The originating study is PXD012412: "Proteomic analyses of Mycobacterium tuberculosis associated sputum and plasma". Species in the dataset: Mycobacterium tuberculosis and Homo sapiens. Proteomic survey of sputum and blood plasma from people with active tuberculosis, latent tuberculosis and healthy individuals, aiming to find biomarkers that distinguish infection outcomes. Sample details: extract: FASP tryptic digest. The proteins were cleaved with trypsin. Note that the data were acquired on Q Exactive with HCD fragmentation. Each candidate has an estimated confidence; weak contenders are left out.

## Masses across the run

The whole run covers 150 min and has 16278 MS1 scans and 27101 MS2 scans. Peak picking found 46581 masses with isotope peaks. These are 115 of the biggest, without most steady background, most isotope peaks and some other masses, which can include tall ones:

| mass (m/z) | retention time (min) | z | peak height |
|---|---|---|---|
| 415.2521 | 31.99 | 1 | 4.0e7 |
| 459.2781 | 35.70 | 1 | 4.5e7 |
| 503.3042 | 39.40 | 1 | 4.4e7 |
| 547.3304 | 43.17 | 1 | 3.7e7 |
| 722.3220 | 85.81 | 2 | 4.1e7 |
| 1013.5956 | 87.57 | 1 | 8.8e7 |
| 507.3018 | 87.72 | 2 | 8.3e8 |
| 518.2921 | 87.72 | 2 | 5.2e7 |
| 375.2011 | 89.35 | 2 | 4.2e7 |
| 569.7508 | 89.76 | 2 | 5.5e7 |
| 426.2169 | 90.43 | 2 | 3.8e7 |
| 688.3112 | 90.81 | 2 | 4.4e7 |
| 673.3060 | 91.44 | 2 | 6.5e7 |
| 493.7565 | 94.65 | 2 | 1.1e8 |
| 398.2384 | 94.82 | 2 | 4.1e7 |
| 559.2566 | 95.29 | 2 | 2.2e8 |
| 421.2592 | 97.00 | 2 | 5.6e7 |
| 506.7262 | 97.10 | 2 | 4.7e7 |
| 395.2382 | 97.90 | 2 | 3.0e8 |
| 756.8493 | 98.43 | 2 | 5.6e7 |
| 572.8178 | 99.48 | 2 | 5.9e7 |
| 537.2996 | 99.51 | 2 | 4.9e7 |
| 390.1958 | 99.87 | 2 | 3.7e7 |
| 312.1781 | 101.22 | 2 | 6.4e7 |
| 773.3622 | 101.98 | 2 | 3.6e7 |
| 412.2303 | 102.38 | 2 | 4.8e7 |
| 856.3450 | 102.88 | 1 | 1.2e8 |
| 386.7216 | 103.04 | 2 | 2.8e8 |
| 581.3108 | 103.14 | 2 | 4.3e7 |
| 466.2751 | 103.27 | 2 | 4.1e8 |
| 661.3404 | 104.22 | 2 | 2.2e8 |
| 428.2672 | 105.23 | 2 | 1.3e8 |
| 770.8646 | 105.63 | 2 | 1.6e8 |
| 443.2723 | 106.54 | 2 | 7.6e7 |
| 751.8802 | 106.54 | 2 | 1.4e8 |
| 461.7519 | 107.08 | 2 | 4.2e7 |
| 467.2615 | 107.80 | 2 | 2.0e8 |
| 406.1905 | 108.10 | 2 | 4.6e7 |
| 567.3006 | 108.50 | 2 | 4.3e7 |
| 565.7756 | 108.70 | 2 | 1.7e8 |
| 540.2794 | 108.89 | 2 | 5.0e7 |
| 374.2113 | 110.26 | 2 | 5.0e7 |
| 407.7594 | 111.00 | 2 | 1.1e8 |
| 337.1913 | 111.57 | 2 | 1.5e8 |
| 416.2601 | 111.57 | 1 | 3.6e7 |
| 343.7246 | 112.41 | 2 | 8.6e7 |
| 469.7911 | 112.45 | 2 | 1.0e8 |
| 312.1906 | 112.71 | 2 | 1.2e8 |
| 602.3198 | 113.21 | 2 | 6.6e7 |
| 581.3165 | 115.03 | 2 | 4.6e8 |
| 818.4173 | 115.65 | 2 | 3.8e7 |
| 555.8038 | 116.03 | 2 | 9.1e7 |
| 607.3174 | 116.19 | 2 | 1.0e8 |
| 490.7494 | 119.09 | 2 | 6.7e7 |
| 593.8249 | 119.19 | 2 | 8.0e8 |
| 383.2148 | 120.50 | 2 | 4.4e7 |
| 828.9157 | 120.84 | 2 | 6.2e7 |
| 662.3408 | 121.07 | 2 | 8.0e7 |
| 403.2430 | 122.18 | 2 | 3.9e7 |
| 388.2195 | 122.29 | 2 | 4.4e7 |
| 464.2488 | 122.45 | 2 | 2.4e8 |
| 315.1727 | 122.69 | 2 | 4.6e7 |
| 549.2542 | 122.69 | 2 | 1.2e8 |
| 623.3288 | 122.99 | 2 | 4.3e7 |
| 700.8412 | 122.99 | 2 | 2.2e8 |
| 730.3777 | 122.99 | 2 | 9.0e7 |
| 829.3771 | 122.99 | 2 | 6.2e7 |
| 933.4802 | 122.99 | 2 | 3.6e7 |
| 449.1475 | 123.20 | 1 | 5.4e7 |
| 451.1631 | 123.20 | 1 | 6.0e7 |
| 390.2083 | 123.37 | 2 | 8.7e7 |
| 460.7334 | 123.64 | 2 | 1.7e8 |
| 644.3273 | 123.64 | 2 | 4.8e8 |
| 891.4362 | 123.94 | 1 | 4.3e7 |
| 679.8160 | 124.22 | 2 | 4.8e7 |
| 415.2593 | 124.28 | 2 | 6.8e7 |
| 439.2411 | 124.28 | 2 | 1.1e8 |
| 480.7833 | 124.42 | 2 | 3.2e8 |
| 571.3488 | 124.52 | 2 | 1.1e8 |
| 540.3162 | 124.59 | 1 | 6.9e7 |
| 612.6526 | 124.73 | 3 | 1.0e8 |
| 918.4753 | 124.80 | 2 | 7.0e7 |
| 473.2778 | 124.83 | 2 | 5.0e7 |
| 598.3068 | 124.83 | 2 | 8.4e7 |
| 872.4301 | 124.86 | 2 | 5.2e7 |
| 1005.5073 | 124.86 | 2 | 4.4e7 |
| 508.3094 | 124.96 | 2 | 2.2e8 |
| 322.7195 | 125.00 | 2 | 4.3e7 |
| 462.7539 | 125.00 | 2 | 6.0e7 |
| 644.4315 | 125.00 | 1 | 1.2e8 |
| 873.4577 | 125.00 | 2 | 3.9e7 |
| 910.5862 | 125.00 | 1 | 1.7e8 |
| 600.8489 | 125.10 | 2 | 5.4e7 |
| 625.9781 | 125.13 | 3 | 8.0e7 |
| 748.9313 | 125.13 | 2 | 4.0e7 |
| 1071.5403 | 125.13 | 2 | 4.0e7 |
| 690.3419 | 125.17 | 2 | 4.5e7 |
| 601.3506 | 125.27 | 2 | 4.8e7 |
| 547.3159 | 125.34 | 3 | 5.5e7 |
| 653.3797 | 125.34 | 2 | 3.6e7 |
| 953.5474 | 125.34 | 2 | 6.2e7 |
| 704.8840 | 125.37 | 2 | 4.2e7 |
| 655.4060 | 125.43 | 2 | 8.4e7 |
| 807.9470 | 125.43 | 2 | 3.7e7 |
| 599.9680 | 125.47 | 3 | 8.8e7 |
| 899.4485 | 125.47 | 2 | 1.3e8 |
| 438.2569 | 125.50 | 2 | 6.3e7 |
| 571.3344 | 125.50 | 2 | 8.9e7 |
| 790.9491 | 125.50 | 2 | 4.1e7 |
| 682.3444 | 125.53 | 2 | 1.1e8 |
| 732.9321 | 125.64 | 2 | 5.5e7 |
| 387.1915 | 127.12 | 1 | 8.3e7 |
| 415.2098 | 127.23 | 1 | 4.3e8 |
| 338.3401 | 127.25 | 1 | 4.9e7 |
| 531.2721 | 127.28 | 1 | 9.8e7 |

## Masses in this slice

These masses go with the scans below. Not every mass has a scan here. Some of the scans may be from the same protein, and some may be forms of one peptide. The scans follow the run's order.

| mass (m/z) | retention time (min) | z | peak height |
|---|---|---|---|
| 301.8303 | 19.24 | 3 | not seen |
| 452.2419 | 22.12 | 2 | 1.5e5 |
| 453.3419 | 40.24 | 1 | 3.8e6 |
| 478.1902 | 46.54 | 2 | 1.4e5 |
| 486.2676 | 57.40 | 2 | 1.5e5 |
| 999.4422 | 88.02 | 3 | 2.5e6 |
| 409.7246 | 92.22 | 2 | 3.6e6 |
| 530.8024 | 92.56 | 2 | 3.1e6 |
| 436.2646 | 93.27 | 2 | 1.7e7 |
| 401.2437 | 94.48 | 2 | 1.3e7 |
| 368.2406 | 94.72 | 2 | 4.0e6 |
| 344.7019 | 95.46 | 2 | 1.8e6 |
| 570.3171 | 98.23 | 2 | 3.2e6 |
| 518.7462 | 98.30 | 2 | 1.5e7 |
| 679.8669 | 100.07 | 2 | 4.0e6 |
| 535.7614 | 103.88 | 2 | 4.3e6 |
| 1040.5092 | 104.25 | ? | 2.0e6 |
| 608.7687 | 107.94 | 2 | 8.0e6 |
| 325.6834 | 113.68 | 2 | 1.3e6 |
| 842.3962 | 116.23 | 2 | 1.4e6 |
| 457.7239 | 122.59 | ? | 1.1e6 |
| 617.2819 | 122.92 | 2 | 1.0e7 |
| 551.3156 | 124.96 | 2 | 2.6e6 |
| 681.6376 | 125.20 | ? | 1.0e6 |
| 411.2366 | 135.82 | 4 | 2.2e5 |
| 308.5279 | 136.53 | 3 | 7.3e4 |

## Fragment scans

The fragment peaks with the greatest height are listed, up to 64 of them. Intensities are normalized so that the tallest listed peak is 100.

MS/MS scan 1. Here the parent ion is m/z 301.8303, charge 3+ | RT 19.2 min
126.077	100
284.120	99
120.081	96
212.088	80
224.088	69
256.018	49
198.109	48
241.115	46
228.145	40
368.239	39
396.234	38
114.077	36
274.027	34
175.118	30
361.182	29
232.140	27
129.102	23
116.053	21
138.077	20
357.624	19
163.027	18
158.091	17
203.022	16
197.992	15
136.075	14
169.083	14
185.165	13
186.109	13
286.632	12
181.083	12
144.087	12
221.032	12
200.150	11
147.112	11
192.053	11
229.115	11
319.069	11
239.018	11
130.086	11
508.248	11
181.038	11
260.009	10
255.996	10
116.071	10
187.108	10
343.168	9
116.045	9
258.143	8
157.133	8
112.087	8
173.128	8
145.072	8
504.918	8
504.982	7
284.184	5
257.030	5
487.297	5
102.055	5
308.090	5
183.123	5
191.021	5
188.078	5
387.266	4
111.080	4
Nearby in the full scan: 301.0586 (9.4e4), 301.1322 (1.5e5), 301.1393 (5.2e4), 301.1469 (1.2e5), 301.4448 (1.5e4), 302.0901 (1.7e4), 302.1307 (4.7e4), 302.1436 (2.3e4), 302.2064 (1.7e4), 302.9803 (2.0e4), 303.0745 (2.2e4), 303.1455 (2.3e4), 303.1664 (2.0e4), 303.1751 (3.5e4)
Fragment assignments:
175.118: y1 +R
232.140: y2 +G
361.182: y3 +E
508.248: y4 +F
228.145: b2 +RA
396.234: b4 +PA
158.091: y1-NH3
343.168: y3-H2O
200.150: a2
368.239: a4
102.055: imm E
112.087: imm R-NH3
120.081: imm F
Best hit: RAPAFEGR - confident
Protein: Polymeric immunoglobulin receptor (PIGR, P01833)

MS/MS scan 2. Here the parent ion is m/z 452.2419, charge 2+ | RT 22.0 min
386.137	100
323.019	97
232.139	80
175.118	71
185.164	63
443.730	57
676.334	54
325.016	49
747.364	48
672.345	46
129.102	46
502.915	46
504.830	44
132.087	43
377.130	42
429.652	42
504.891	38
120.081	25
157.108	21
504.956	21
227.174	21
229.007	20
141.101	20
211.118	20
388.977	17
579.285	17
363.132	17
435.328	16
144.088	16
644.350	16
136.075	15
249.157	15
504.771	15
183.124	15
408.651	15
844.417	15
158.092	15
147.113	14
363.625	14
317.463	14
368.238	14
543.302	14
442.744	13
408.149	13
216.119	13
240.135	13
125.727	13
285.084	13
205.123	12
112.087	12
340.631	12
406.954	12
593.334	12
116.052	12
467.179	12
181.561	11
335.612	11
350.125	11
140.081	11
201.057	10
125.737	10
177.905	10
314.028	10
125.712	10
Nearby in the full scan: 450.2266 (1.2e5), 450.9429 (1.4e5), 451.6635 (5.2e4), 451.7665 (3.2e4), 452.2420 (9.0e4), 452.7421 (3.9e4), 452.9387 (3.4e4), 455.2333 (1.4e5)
Fragment assignments:
175.118: y1 +R
232.139: y2 +G
579.285: y5 +AFE
676.334: y6 +P
747.364: y7 +A
543.302: b5
672.345: b6 +E
157.108: y1-H2O
158.092: y1-NH3
211.118: b2-NH3
644.350: a6
443.730: prec-NH3 2+
112.087: imm R-NH3
120.081: imm F
Best hit: RAPAFEGR - confident
Protein: Polymeric immunoglobulin receptor (PIGR, P01833)

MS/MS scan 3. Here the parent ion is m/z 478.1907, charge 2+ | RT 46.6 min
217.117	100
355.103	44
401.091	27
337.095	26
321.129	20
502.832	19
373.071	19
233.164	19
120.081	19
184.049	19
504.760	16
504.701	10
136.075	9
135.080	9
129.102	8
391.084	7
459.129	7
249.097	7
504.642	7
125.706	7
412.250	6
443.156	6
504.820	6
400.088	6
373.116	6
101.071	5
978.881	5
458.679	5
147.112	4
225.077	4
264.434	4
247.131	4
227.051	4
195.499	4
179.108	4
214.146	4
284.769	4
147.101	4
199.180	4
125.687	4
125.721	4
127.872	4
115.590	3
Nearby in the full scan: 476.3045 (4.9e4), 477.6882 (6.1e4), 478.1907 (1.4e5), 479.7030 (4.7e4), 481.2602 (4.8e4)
Fragment assignments: -
Best hit: not identified

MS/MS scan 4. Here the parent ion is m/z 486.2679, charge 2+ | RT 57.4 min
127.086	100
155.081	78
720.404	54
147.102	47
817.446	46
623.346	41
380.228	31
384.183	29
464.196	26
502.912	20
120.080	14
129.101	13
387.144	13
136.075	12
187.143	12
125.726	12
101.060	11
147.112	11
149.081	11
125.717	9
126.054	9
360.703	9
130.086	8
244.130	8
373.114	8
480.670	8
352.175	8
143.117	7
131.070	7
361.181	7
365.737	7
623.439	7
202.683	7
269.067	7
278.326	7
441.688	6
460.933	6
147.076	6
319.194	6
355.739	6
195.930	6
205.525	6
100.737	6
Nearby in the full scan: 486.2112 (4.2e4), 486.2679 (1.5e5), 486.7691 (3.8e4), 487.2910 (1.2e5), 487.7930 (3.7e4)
Fragment assignments: -
Best hit: unknown

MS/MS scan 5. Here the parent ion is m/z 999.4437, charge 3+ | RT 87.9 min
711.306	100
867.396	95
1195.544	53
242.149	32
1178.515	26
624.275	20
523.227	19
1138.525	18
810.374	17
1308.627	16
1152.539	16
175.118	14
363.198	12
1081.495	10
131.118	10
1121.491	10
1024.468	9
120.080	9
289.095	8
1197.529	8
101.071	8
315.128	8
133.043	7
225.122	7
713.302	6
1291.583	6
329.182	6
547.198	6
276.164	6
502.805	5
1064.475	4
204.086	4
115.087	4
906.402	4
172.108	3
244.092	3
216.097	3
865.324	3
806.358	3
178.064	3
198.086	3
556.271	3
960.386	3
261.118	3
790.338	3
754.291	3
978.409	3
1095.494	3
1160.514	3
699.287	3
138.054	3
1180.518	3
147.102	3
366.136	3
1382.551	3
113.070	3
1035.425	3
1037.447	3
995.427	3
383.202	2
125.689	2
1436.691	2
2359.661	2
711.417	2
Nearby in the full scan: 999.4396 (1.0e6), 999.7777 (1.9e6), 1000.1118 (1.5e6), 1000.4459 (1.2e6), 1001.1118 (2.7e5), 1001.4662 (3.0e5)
Fragment assignments:
175.118: y1 +R
276.164: y2 +T
363.198: y3 +S
523.227: y4 +C[Carbamidomethyl]
624.275: y5 +T
711.306: y6 +S
810.374: y7 +V
867.396: y8 +G
1081.495: y10 +GR[Deamidated]
1138.525: y11 +G
1195.544: y12 +G
1308.627: y13 +L
1436.691: y14 +Q
242.149: b2 +LQ
329.182: b3 +S
1064.475: y10-NH3
1121.491: y11-NH3
1178.515: y12-NH3
225.122: b2-NH3
556.271: b6-H2O
806.358: b8-H2O
978.409: b11-NH3
198.086: int QS-H2O
216.097: int QS
289.095: int C[Carbamidomethyl]Q
101.071: imm Q
120.080: imm F
133.043: imm C(cam)
Best hit: LQSSSASYGGGFGGGSC[Carbamidomethyl]QLGGGR[Deamidated]GVSTC[Carbamidomethyl]STR - probable
Protein: Keratin, type I cytoskeletal 13 (KRT13, P13646) (or a close relative), a common contaminant

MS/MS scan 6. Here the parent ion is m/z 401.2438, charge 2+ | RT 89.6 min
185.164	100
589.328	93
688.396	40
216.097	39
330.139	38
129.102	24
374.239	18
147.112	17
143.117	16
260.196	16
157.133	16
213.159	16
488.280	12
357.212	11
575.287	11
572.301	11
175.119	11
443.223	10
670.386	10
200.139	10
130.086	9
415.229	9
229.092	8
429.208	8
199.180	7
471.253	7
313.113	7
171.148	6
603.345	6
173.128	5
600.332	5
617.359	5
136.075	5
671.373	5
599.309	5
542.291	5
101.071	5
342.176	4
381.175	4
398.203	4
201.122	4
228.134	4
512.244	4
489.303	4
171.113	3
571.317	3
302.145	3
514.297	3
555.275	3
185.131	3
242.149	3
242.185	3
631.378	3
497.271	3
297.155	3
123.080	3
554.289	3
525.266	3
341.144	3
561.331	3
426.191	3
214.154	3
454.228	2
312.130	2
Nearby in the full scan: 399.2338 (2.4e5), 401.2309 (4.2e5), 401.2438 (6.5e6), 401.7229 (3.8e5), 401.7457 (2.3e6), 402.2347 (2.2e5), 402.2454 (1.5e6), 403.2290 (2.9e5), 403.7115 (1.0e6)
Fragment assignments: -
Best hit: not identified

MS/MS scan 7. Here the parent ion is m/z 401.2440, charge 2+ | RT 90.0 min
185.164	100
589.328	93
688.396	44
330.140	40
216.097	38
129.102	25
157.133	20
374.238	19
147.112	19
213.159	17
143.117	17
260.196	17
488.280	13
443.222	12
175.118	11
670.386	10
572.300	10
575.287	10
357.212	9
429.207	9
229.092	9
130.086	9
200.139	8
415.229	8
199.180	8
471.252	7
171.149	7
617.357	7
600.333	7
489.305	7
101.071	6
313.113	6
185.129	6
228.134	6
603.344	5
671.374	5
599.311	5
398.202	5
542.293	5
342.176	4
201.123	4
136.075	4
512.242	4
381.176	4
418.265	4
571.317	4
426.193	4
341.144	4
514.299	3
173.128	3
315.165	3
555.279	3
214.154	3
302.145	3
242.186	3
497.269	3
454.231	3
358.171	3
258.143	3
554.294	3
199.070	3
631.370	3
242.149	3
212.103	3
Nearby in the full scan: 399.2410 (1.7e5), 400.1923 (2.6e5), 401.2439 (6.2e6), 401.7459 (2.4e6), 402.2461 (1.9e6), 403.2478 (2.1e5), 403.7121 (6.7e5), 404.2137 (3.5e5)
Fragment assignments: -
Best hit: unassigned

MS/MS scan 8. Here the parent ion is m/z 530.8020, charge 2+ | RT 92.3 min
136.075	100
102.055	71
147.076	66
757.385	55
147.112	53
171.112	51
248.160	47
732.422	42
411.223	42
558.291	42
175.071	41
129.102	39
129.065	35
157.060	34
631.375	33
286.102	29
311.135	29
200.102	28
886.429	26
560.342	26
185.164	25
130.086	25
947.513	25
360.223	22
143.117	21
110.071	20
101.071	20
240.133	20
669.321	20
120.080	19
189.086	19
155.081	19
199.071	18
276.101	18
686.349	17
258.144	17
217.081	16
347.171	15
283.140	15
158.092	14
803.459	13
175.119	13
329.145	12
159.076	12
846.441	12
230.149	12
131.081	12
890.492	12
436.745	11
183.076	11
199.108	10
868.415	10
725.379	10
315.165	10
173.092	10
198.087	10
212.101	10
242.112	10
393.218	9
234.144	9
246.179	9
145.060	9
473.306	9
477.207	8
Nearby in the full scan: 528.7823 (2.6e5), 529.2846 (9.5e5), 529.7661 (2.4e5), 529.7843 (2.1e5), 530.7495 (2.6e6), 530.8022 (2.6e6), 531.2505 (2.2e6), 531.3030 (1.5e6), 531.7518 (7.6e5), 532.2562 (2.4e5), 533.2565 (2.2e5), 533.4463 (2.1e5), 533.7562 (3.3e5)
Fragment assignments:
147.112: y1 +K
246.179: y2 +V
360.223: y3 +N
473.306: y4 +I
560.342: y5 +S
631.375: y6 +A
732.422: y7 +T
803.459: y8 +A
890.492: y9 +S
947.513: y10 +G
171.112: b2 +LG
258.144: b3 +S
129.102: y1-H2O
130.086: y1-NH3
436.745: y9-H2O 2+
240.133: b3-H2O
143.117: a2
230.149: a3
315.165: int SIN
Best hit: LGSATASINVK - confident
Protein: Titin (TTN, Q8WZ42)

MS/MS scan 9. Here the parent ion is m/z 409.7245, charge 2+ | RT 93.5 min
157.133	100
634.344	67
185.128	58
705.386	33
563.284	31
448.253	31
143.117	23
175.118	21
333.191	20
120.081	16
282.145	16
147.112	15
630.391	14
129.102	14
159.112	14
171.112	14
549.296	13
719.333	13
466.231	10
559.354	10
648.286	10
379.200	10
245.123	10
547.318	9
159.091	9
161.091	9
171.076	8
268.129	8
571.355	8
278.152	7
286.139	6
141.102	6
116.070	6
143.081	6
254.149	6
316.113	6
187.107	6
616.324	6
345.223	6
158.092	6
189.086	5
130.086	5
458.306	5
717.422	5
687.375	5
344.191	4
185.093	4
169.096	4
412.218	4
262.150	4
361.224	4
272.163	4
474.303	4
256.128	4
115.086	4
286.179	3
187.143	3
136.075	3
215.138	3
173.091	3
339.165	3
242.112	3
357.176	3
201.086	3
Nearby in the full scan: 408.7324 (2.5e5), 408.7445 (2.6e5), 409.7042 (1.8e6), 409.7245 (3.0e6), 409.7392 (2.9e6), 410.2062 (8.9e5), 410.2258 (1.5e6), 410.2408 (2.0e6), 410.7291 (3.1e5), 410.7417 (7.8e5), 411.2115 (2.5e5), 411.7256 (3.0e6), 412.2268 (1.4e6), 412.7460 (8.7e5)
Fragment assignments:
147.112: y1 +K
278.152: y2 +M
379.200: y3 +T
466.231: y4 +S
563.284: y5 +P
282.145: y5 2+
185.128: b2 +AL
129.102: y1-H2O
130.086: y1-NH3
157.133: a2
256.128: int APS
268.129: int PST-H2O
286.139: int PST
357.176: int APST
Best hit: ALAPSTMK - confident
Protein: Actin, cytoplasmic 1 (ACTB, P60709) (or a close relative)

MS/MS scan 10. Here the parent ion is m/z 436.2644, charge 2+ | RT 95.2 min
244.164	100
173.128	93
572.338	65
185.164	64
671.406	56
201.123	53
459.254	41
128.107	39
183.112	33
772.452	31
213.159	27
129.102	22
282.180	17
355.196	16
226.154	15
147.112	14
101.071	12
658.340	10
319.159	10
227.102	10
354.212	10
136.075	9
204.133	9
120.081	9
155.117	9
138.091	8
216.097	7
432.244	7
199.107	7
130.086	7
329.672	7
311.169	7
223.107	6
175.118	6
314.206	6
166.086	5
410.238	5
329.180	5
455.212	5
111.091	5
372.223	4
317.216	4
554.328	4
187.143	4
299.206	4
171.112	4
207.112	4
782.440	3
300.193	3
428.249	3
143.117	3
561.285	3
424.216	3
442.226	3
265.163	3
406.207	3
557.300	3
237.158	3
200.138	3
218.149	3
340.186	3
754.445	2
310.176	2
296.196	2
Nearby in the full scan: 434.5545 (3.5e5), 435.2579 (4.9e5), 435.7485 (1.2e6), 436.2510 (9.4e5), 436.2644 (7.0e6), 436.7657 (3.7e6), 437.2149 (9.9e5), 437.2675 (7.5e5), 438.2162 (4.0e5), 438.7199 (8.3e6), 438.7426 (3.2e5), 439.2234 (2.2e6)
Fragment assignments:
147.112: y1 +K
218.149: y2 +A
317.216: y3 +V
442.226: b4
129.102: y1-H2O
130.086: y1-NH3
200.138: y2-H2O
201.123: y2-NH3
299.206: y3-H2O
300.193: y3-NH3
424.216: b4-H2O
101.071: a1
Best hit: [Carbamidomethyl]-ALEALVAK - unlikely / TVVAPVSAK - unlikely
Another sequence also explains some of the peaks.
Protein: Aldo-keto reductase family 1 member A1 (AKR1A1, P14550), if the peptide is right

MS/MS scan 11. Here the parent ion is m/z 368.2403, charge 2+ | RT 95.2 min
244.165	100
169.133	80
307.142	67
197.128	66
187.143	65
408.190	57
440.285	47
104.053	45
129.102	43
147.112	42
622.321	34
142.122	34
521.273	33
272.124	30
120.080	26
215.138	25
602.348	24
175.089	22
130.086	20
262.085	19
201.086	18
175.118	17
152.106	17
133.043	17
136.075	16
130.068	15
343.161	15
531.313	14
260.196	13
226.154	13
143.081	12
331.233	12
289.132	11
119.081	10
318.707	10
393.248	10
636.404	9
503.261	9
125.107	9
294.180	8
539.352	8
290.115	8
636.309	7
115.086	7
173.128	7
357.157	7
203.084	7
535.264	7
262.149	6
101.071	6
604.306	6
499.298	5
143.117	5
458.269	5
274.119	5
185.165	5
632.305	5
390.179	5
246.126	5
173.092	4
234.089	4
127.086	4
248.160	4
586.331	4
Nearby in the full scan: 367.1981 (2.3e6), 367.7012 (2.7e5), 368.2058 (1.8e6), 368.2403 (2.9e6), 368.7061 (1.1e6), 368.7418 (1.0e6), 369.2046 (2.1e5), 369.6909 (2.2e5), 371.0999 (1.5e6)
Fragment assignments:
147.112: y1 +K
244.165: y2 +P
440.285: y4 +PV
539.352: y5 +V
636.404: y6 +P
318.707: y6 2+
197.128: b2 +VP
393.248: b4 +VP
129.102: y1-H2O
130.086: y1-NH3
226.154: y2-H2O
169.133: a2
294.180: int PVP
Best hit: VPVPVPK - confident
Protein: Titin (TTN, Q8WZ42)

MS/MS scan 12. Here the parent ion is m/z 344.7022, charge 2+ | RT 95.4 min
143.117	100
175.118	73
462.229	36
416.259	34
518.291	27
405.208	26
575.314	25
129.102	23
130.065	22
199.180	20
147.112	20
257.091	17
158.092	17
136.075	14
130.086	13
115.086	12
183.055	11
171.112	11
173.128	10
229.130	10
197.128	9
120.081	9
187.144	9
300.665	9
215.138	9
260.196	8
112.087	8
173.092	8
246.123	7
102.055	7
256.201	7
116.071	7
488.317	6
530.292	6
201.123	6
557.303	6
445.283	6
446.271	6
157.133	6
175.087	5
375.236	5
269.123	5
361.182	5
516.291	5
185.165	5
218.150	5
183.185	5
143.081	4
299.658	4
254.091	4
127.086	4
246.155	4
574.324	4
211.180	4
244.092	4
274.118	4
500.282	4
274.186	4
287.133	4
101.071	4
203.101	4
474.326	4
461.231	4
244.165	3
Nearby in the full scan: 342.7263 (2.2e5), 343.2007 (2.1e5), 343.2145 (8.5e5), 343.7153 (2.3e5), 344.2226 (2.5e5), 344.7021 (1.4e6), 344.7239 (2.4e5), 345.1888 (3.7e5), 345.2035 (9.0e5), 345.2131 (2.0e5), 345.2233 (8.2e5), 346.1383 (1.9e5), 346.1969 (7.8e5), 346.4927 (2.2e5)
Fragment assignments:
147.112: y1 +K
218.150: y2 +A
575.314: y6
201.123: b2 +IS
129.102: y1-H2O
130.086: y1-NH3
557.303: y6-H2O
173.128: a2
Best hit: ISGVNAK - unlikely

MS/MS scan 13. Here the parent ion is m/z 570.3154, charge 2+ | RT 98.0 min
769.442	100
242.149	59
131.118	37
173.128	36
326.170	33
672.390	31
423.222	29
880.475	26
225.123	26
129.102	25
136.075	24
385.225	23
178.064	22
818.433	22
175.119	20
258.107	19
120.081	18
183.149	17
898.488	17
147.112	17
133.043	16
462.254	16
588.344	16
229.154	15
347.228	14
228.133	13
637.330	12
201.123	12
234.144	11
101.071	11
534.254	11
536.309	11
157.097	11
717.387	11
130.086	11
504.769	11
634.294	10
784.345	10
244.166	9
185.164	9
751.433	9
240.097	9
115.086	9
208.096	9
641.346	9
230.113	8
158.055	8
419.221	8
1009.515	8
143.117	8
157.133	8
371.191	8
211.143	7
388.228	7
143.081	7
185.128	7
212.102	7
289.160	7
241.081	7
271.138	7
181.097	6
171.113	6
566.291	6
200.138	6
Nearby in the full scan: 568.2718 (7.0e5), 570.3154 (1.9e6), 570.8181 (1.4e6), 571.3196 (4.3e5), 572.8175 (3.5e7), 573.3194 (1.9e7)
Fragment assignments:
175.119: y1 +R
672.390: y5
769.442: y6 +P
385.225: y6 2+
898.488: y7 +E
242.149: b2 +QI
371.191: b3 +E
880.475: y7-H2O
225.123: b2-NH3
101.071: a1
120.081: imm F
Best hit: QIEPPFRPR - likely / IQEPPFRPR - unlikely
The peaks leave doubt about the order of one residue pair.
Protein: Protein kinase C eta type (PRKCH, P24723), if the peptide is right

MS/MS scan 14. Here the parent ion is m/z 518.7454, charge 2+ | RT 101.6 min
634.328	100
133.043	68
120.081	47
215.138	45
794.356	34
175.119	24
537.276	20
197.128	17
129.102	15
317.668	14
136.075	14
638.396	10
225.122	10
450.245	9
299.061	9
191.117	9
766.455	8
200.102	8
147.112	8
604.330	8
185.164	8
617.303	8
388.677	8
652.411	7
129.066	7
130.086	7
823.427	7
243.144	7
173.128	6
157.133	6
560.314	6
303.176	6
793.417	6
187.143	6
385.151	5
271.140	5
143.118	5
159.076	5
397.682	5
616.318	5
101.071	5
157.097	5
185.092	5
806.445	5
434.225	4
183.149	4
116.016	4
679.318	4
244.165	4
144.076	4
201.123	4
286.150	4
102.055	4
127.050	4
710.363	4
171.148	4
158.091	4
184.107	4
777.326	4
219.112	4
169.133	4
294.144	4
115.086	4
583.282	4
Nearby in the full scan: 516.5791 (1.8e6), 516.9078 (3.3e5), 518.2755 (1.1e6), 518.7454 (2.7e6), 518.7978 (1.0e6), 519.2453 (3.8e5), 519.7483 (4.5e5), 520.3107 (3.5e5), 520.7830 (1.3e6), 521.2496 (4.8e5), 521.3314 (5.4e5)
Fragment assignments:
175.119: y1 +R
303.176: y2 +Q
450.245: y3 +F
537.276: y4 +S
634.328: y5 +P
317.668: y5 2+
794.356: y6 +C[Carbamidomethyl]
397.682: y6 2+
158.091: y1-NH3
286.150: y2-NH3
616.318: y5-H2O
617.303: y5-NH3
777.326: y6-NH3
388.677: y6-H2O 2+
225.122: b2-H2O
385.151: b3-H2O
102.055: a1
215.138: a2
157.097: int PS-CO
185.092: int PS
101.071: imm Q
120.081: imm F
133.043: imm C(cam)
Best hit: EIC[Carbamidomethyl]PSFQR - confident
Protein: Uteroglobin (SCGB1A1, P11684)

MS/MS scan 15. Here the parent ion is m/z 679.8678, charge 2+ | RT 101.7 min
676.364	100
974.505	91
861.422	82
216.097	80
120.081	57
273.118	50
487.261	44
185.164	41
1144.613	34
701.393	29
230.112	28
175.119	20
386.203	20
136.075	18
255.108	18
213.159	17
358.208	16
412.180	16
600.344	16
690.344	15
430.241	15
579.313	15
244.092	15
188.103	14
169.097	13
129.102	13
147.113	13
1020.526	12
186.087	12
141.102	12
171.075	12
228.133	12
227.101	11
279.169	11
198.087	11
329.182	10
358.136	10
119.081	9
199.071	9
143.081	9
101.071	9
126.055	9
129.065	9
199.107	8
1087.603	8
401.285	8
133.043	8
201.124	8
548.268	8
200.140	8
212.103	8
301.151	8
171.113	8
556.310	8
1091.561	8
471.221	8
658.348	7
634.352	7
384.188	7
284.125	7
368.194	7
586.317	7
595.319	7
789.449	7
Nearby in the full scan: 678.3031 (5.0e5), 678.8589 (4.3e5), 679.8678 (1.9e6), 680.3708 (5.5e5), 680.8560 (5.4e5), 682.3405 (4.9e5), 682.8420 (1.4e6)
Fragment assignments:
147.113: y1 +K
579.313: y5
676.364: y6 +P
789.449: y7 +I
213.159: b2 +VL
129.102: y1-H2O
658.348: y6-H2O
185.164: a2
358.136: int DQN
471.221: int LDQN
101.071: imm Q
120.081: imm F
Best hit: VLDQNIPPSFTK - likely
Protein: Titin (TTN, Q8WZ42), if the peptide is right

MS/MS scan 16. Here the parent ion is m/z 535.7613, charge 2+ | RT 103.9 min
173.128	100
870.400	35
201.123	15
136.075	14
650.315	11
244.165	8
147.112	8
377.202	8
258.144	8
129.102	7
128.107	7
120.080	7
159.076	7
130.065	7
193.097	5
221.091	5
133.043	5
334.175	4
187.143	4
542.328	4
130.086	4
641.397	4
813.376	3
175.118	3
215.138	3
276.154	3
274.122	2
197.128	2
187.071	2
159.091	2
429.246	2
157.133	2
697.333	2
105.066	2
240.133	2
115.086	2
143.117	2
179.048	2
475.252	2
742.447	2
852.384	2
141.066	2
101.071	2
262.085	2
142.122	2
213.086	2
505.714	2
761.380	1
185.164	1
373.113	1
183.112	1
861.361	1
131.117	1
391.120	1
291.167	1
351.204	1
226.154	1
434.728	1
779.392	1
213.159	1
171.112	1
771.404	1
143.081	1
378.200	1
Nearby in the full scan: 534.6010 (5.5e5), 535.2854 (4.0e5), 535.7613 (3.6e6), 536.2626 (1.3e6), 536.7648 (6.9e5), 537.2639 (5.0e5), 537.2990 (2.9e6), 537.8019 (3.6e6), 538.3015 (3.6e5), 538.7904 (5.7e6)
Fragment assignments:
147.112: y1 +K
276.154: y2 +E
377.202: y3 +T
650.315: y5 +LC[Carbamidomethyl]
813.376: y6 +Y
870.400: y7 +G
201.123: b2 +SI
258.144: b3 +G
129.102: y1-H2O
130.086: y1-NH3
852.384: y7-H2O
183.112: b2-H2O
240.133: b3-H2O
173.128: a2
143.117: int IG-CO
171.112: int IG
193.097: int GY-CO
221.091: int GY
262.085: int C[Carbamidomethyl]T
274.122: int LC[Carbamidomethyl]
334.175: int IGY
133.043: imm C(cam)
136.075: imm Y
Best hit: SIGYLC[Carbamidomethyl]TEK - confident
Protein: Protein LEG1 homolog (LEG1, Q6P5S2)

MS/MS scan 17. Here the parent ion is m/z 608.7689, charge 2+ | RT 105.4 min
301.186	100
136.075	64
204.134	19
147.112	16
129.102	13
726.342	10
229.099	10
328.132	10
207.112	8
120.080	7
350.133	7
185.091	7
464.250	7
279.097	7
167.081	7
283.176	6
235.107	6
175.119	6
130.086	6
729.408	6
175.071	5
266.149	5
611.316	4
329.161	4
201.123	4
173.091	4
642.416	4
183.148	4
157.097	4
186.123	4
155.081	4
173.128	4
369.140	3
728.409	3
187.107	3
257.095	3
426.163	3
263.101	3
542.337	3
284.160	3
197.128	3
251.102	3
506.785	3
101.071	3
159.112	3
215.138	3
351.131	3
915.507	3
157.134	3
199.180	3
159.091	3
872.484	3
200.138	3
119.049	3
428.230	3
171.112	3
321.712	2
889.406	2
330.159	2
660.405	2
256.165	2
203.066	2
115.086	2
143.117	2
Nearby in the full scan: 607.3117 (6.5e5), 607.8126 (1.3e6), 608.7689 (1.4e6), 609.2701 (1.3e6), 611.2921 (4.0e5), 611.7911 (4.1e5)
Fragment assignments:
147.112: y1 +K
204.134: y2 +G
301.186: y3 +P
464.250: y4 +Y
611.316: y5 +F
726.342: y6 +D
889.406: y7 +Y
257.095: b2 +C[Pyro-carbamidomethyl]L
328.132: b3 +A
129.102: y1-H2O
130.086: y1-NH3
186.123: y2-H2O
187.107: y2-NH3
283.176: y3-H2O
284.160: y3-NH3
229.099: a2
155.081: int PG
207.112: int AY-CO
235.107: int AY
251.102: int YD-CO
263.101: int DF
279.097: int YD
350.133: int AYD
426.163: int YDF
120.080: imm F
136.075: imm Y
Best hit: C[Pyro-carbamidomethyl]LAYDFYPGK - likely
Protein: Zinc-alpha-2-glycoprotein (AZGP1, P25311), if the peptide is right

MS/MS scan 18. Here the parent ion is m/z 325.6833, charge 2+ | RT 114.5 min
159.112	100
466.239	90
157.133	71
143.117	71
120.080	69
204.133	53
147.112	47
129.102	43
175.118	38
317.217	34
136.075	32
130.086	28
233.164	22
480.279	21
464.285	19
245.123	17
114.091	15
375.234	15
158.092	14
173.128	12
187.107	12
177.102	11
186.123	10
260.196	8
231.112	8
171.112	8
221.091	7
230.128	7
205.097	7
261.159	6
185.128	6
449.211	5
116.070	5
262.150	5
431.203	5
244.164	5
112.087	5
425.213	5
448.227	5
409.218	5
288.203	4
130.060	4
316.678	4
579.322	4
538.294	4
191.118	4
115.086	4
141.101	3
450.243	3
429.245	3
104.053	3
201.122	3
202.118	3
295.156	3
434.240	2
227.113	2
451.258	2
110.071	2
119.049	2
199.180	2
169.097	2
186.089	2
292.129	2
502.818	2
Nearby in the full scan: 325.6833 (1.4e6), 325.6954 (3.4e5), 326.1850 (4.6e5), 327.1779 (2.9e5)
Fragment assignments: -
Best hit: no confident match

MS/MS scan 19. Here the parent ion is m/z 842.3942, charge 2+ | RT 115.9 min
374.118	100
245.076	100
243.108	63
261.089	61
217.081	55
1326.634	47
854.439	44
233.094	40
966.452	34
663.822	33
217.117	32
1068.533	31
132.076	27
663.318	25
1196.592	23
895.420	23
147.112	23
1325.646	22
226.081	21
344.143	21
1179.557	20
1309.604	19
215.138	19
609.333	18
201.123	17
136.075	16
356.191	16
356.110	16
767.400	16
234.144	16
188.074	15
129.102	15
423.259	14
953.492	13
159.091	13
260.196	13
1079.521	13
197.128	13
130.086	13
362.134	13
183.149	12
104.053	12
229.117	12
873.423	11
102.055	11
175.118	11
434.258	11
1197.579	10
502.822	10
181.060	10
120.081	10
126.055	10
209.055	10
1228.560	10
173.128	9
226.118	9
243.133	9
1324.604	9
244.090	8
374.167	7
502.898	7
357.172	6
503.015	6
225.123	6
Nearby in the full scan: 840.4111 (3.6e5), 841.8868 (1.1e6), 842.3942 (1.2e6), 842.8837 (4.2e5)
Fragment assignments:
147.112: y1 +K
234.144: y2 +S
434.258: y4 +TV
895.420: y8
966.452: y9 +A
261.089: b2 +ME
129.102: y1-H2O
130.086: y1-NH3
217.117: y2-NH3
233.094: a2
357.172: int EIN
362.134: int MET
102.055: imm E
104.053: imm M
Best hit: MEINDLASNMETVSK as its M+2 isotope - probable
Protein: Myosin-4 (MYH4, Q9Y623)

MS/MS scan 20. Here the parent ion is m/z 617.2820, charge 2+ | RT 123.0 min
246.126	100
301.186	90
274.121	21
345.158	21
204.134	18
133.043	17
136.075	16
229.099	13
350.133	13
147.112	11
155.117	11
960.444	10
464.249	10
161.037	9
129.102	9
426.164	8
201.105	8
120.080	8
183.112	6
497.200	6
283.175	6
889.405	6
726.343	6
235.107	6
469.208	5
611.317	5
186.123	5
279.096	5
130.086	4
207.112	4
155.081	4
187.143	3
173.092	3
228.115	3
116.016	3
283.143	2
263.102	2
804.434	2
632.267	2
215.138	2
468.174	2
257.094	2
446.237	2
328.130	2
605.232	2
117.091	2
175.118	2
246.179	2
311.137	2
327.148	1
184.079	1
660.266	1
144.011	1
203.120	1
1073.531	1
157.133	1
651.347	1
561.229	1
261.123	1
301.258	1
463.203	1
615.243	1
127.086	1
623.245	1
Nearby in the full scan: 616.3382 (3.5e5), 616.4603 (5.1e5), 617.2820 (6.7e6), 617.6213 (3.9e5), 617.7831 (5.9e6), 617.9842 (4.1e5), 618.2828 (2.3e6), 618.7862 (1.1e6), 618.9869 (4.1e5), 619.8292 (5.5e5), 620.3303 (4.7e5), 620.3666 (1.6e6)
Fragment assignments:
147.112: y1 +K
204.134: y2 +G
301.186: y3 +P
464.249: y4 +Y
611.317: y5 +F
726.343: y6 +D
889.405: y7 +Y
960.444: y8 +A
1073.531: y9 +L
274.121: b2 +C[Carbamidomethyl]L
345.158: b3 +A
623.245: b5 +YD
129.102: y1-H2O
130.086: y1-NH3
186.123: y2-H2O
283.175: y3-H2O
446.237: y4-H2O
327.148: b3-H2O
605.232: b5-H2O
133.043: a1
246.126: a2
127.086: int PG-CO
155.081: int PG
207.112: int AY-CO
235.107: int AY
261.123: int YP
263.102: int DF
279.096: int YD
283.143: int FY-CO
311.137: int FY
350.133: int AYD
426.164: int YDF
497.200: int AYDF
120.080: imm F
136.075: imm Y
Best hit: C[Carbamidomethyl]LAYDFYPGK - confident
Protein: Zinc-alpha-2-glycoprotein (AZGP1, P25311)

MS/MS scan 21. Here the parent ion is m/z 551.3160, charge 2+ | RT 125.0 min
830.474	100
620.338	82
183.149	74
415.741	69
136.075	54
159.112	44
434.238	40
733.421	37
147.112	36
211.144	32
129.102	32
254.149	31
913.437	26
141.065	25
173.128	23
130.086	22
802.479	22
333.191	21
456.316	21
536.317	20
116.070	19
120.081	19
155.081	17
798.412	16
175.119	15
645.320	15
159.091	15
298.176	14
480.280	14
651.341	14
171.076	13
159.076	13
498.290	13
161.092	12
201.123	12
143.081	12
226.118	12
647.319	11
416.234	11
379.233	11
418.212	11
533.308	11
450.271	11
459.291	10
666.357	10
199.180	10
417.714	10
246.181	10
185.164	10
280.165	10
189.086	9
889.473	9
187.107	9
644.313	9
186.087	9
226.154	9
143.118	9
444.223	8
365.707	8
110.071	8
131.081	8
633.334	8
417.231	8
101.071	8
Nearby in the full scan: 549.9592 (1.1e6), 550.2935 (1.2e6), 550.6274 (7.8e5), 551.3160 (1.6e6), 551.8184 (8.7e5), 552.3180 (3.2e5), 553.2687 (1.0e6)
Fragment assignments:
147.112: y1 +K
333.191: y2 +W
434.238: y3 +T
533.308: y4 +V
620.338: y5 +S
733.421: y6 +I
830.474: y7 +P
415.741: y7 2+
159.076: b2 +GT
129.102: y1-H2O
130.086: y1-NH3
141.065: b2-H2O
254.149: b3-H2O
131.081: a2
280.165: int PIS-H2O
298.176: int PIS
498.290: int PISVT
159.091: imm W
Best hit: GTLPISVTWK - confident
Protein: Titin (TTN, Q8WZ42)

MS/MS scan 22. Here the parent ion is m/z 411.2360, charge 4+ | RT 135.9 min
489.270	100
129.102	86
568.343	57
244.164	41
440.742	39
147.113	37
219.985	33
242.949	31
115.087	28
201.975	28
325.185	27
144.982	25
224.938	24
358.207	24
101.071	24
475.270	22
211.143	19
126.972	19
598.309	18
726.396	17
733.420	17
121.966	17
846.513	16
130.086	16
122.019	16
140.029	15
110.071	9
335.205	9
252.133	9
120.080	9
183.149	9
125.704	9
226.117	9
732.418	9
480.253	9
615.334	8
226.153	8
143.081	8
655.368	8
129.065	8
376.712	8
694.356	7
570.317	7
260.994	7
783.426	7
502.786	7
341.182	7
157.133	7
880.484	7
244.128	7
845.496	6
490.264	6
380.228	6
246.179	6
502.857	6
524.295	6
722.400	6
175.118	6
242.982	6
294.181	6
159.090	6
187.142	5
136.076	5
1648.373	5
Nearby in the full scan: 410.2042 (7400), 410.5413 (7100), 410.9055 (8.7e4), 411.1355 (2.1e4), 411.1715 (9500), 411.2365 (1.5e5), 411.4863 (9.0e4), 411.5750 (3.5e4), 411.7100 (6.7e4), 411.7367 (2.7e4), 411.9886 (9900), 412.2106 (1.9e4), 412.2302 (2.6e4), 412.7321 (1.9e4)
Fragment assignments:
147.113: y1 +K
244.164: y2 +P
358.207: y3 +N
568.343: y5 +PI
524.295: y14 3+
598.309: b5
726.396: b6 +K
489.270: b9 2+ +PPG
129.102: y1-H2O
130.086: y1-NH3
226.153: y2-H2O
341.182: y3-NH3
570.317: a5
252.133: int PPG
325.185: int PIN
380.228: int KPPG
Best hit: AC[Carbamidomethyl]RPIKPPGPPINPK - confident
Protein: Titin (TTN, Q8WZ42)

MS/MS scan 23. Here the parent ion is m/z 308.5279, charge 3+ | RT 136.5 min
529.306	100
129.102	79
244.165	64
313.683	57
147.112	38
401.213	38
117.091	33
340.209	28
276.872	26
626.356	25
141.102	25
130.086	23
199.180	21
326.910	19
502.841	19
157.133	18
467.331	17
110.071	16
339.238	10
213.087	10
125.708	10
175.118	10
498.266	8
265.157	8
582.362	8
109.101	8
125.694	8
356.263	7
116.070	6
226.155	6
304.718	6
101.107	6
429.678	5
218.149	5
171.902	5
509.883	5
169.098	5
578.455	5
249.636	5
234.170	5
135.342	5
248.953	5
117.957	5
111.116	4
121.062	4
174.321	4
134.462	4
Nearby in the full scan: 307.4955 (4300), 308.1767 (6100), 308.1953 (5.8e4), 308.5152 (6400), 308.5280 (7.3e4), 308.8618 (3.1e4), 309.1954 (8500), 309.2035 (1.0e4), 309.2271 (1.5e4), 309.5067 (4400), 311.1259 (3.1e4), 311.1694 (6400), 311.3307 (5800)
Fragment assignments:
147.112: y1 +K
244.165: y2 +P
582.362: b5
340.209: b6 2+ +P
129.102: y1-H2O
130.086: y1-NH3
226.155: y2-H2O
121.062: b2-NH3 2+
101.107: a1
Best hit: KEKVPPPK as its M+1 isotope - unlikely
Protein: Titin (TTN, Q8WZ42), if the peptide is right

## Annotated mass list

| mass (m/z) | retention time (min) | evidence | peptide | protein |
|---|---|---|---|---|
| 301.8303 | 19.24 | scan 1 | RAPAFEGR | PIGR |
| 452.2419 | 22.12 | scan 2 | RAPAFEGR | PIGR |
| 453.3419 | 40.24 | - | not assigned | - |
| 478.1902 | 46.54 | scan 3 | not assigned | - |
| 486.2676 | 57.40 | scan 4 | not assigned | - |
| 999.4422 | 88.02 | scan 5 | LQSSSASYGGGFGGGSC[Carbamidomethyl]QLGGGR[Deamidated]GVSTC[Carbamidomethyl]STR | KRT13 (or a close relative), a contaminant |
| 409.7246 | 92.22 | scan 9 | ALAPSTMK | ACTB (or a close relative) |
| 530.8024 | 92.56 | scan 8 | LGSATASINVK | TTN |
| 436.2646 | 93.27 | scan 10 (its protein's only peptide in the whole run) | [Carbamidomethyl]-ALEALVAK (only a guess) | AKR1A1, if the peptide is right (rests on one peptide) |
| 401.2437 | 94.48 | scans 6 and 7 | not assigned | - |
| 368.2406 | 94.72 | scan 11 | VPVPVPK | TTN |
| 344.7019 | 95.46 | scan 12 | ISGVNAK (only a guess) | - |
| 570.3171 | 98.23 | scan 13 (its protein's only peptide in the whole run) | QIEPPFRPR (uncertain) | PRKCH, if the peptide is right (rests on one peptide) |
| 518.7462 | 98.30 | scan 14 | EIC[Carbamidomethyl]PSFQR | SCGB1A1 |
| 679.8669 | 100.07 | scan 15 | VLDQNIPPSFTK (uncertain) | TTN, if the peptide is right |
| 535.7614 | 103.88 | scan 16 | SIGYLC[Carbamidomethyl]TEK | LEG1 |
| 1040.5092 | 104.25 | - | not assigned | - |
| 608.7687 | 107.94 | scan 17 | C[Pyro-carbamidomethyl]LAYDFYPGK (uncertain) | AZGP1, if the peptide is right |
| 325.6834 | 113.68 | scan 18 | not assigned | - |
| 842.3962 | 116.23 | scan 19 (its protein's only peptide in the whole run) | MEINDLASNMETVSK as its M+2 isotope | MYH4 (rests on one peptide) |
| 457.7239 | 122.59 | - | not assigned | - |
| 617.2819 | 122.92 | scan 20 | C[Carbamidomethyl]LAYDFYPGK | AZGP1 |
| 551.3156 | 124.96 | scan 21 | GTLPISVTWK | TTN |
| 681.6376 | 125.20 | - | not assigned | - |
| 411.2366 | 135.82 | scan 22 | AC[Carbamidomethyl]RPIKPPGPPINPK | TTN |
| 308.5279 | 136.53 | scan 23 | KEKVPPPK as its M+1 isotope (only a guess) | TTN, if the peptide is right |

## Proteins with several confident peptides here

- Scans 8, 11, 21 and 22: 4 peptides of Titin (TTN, Q8WZ42). These scans cover residues 6938-6947, 10944-10950, 15392-15402 and 18724-18738 of its 34350 residues. Scans 15 and 23 may belong here too.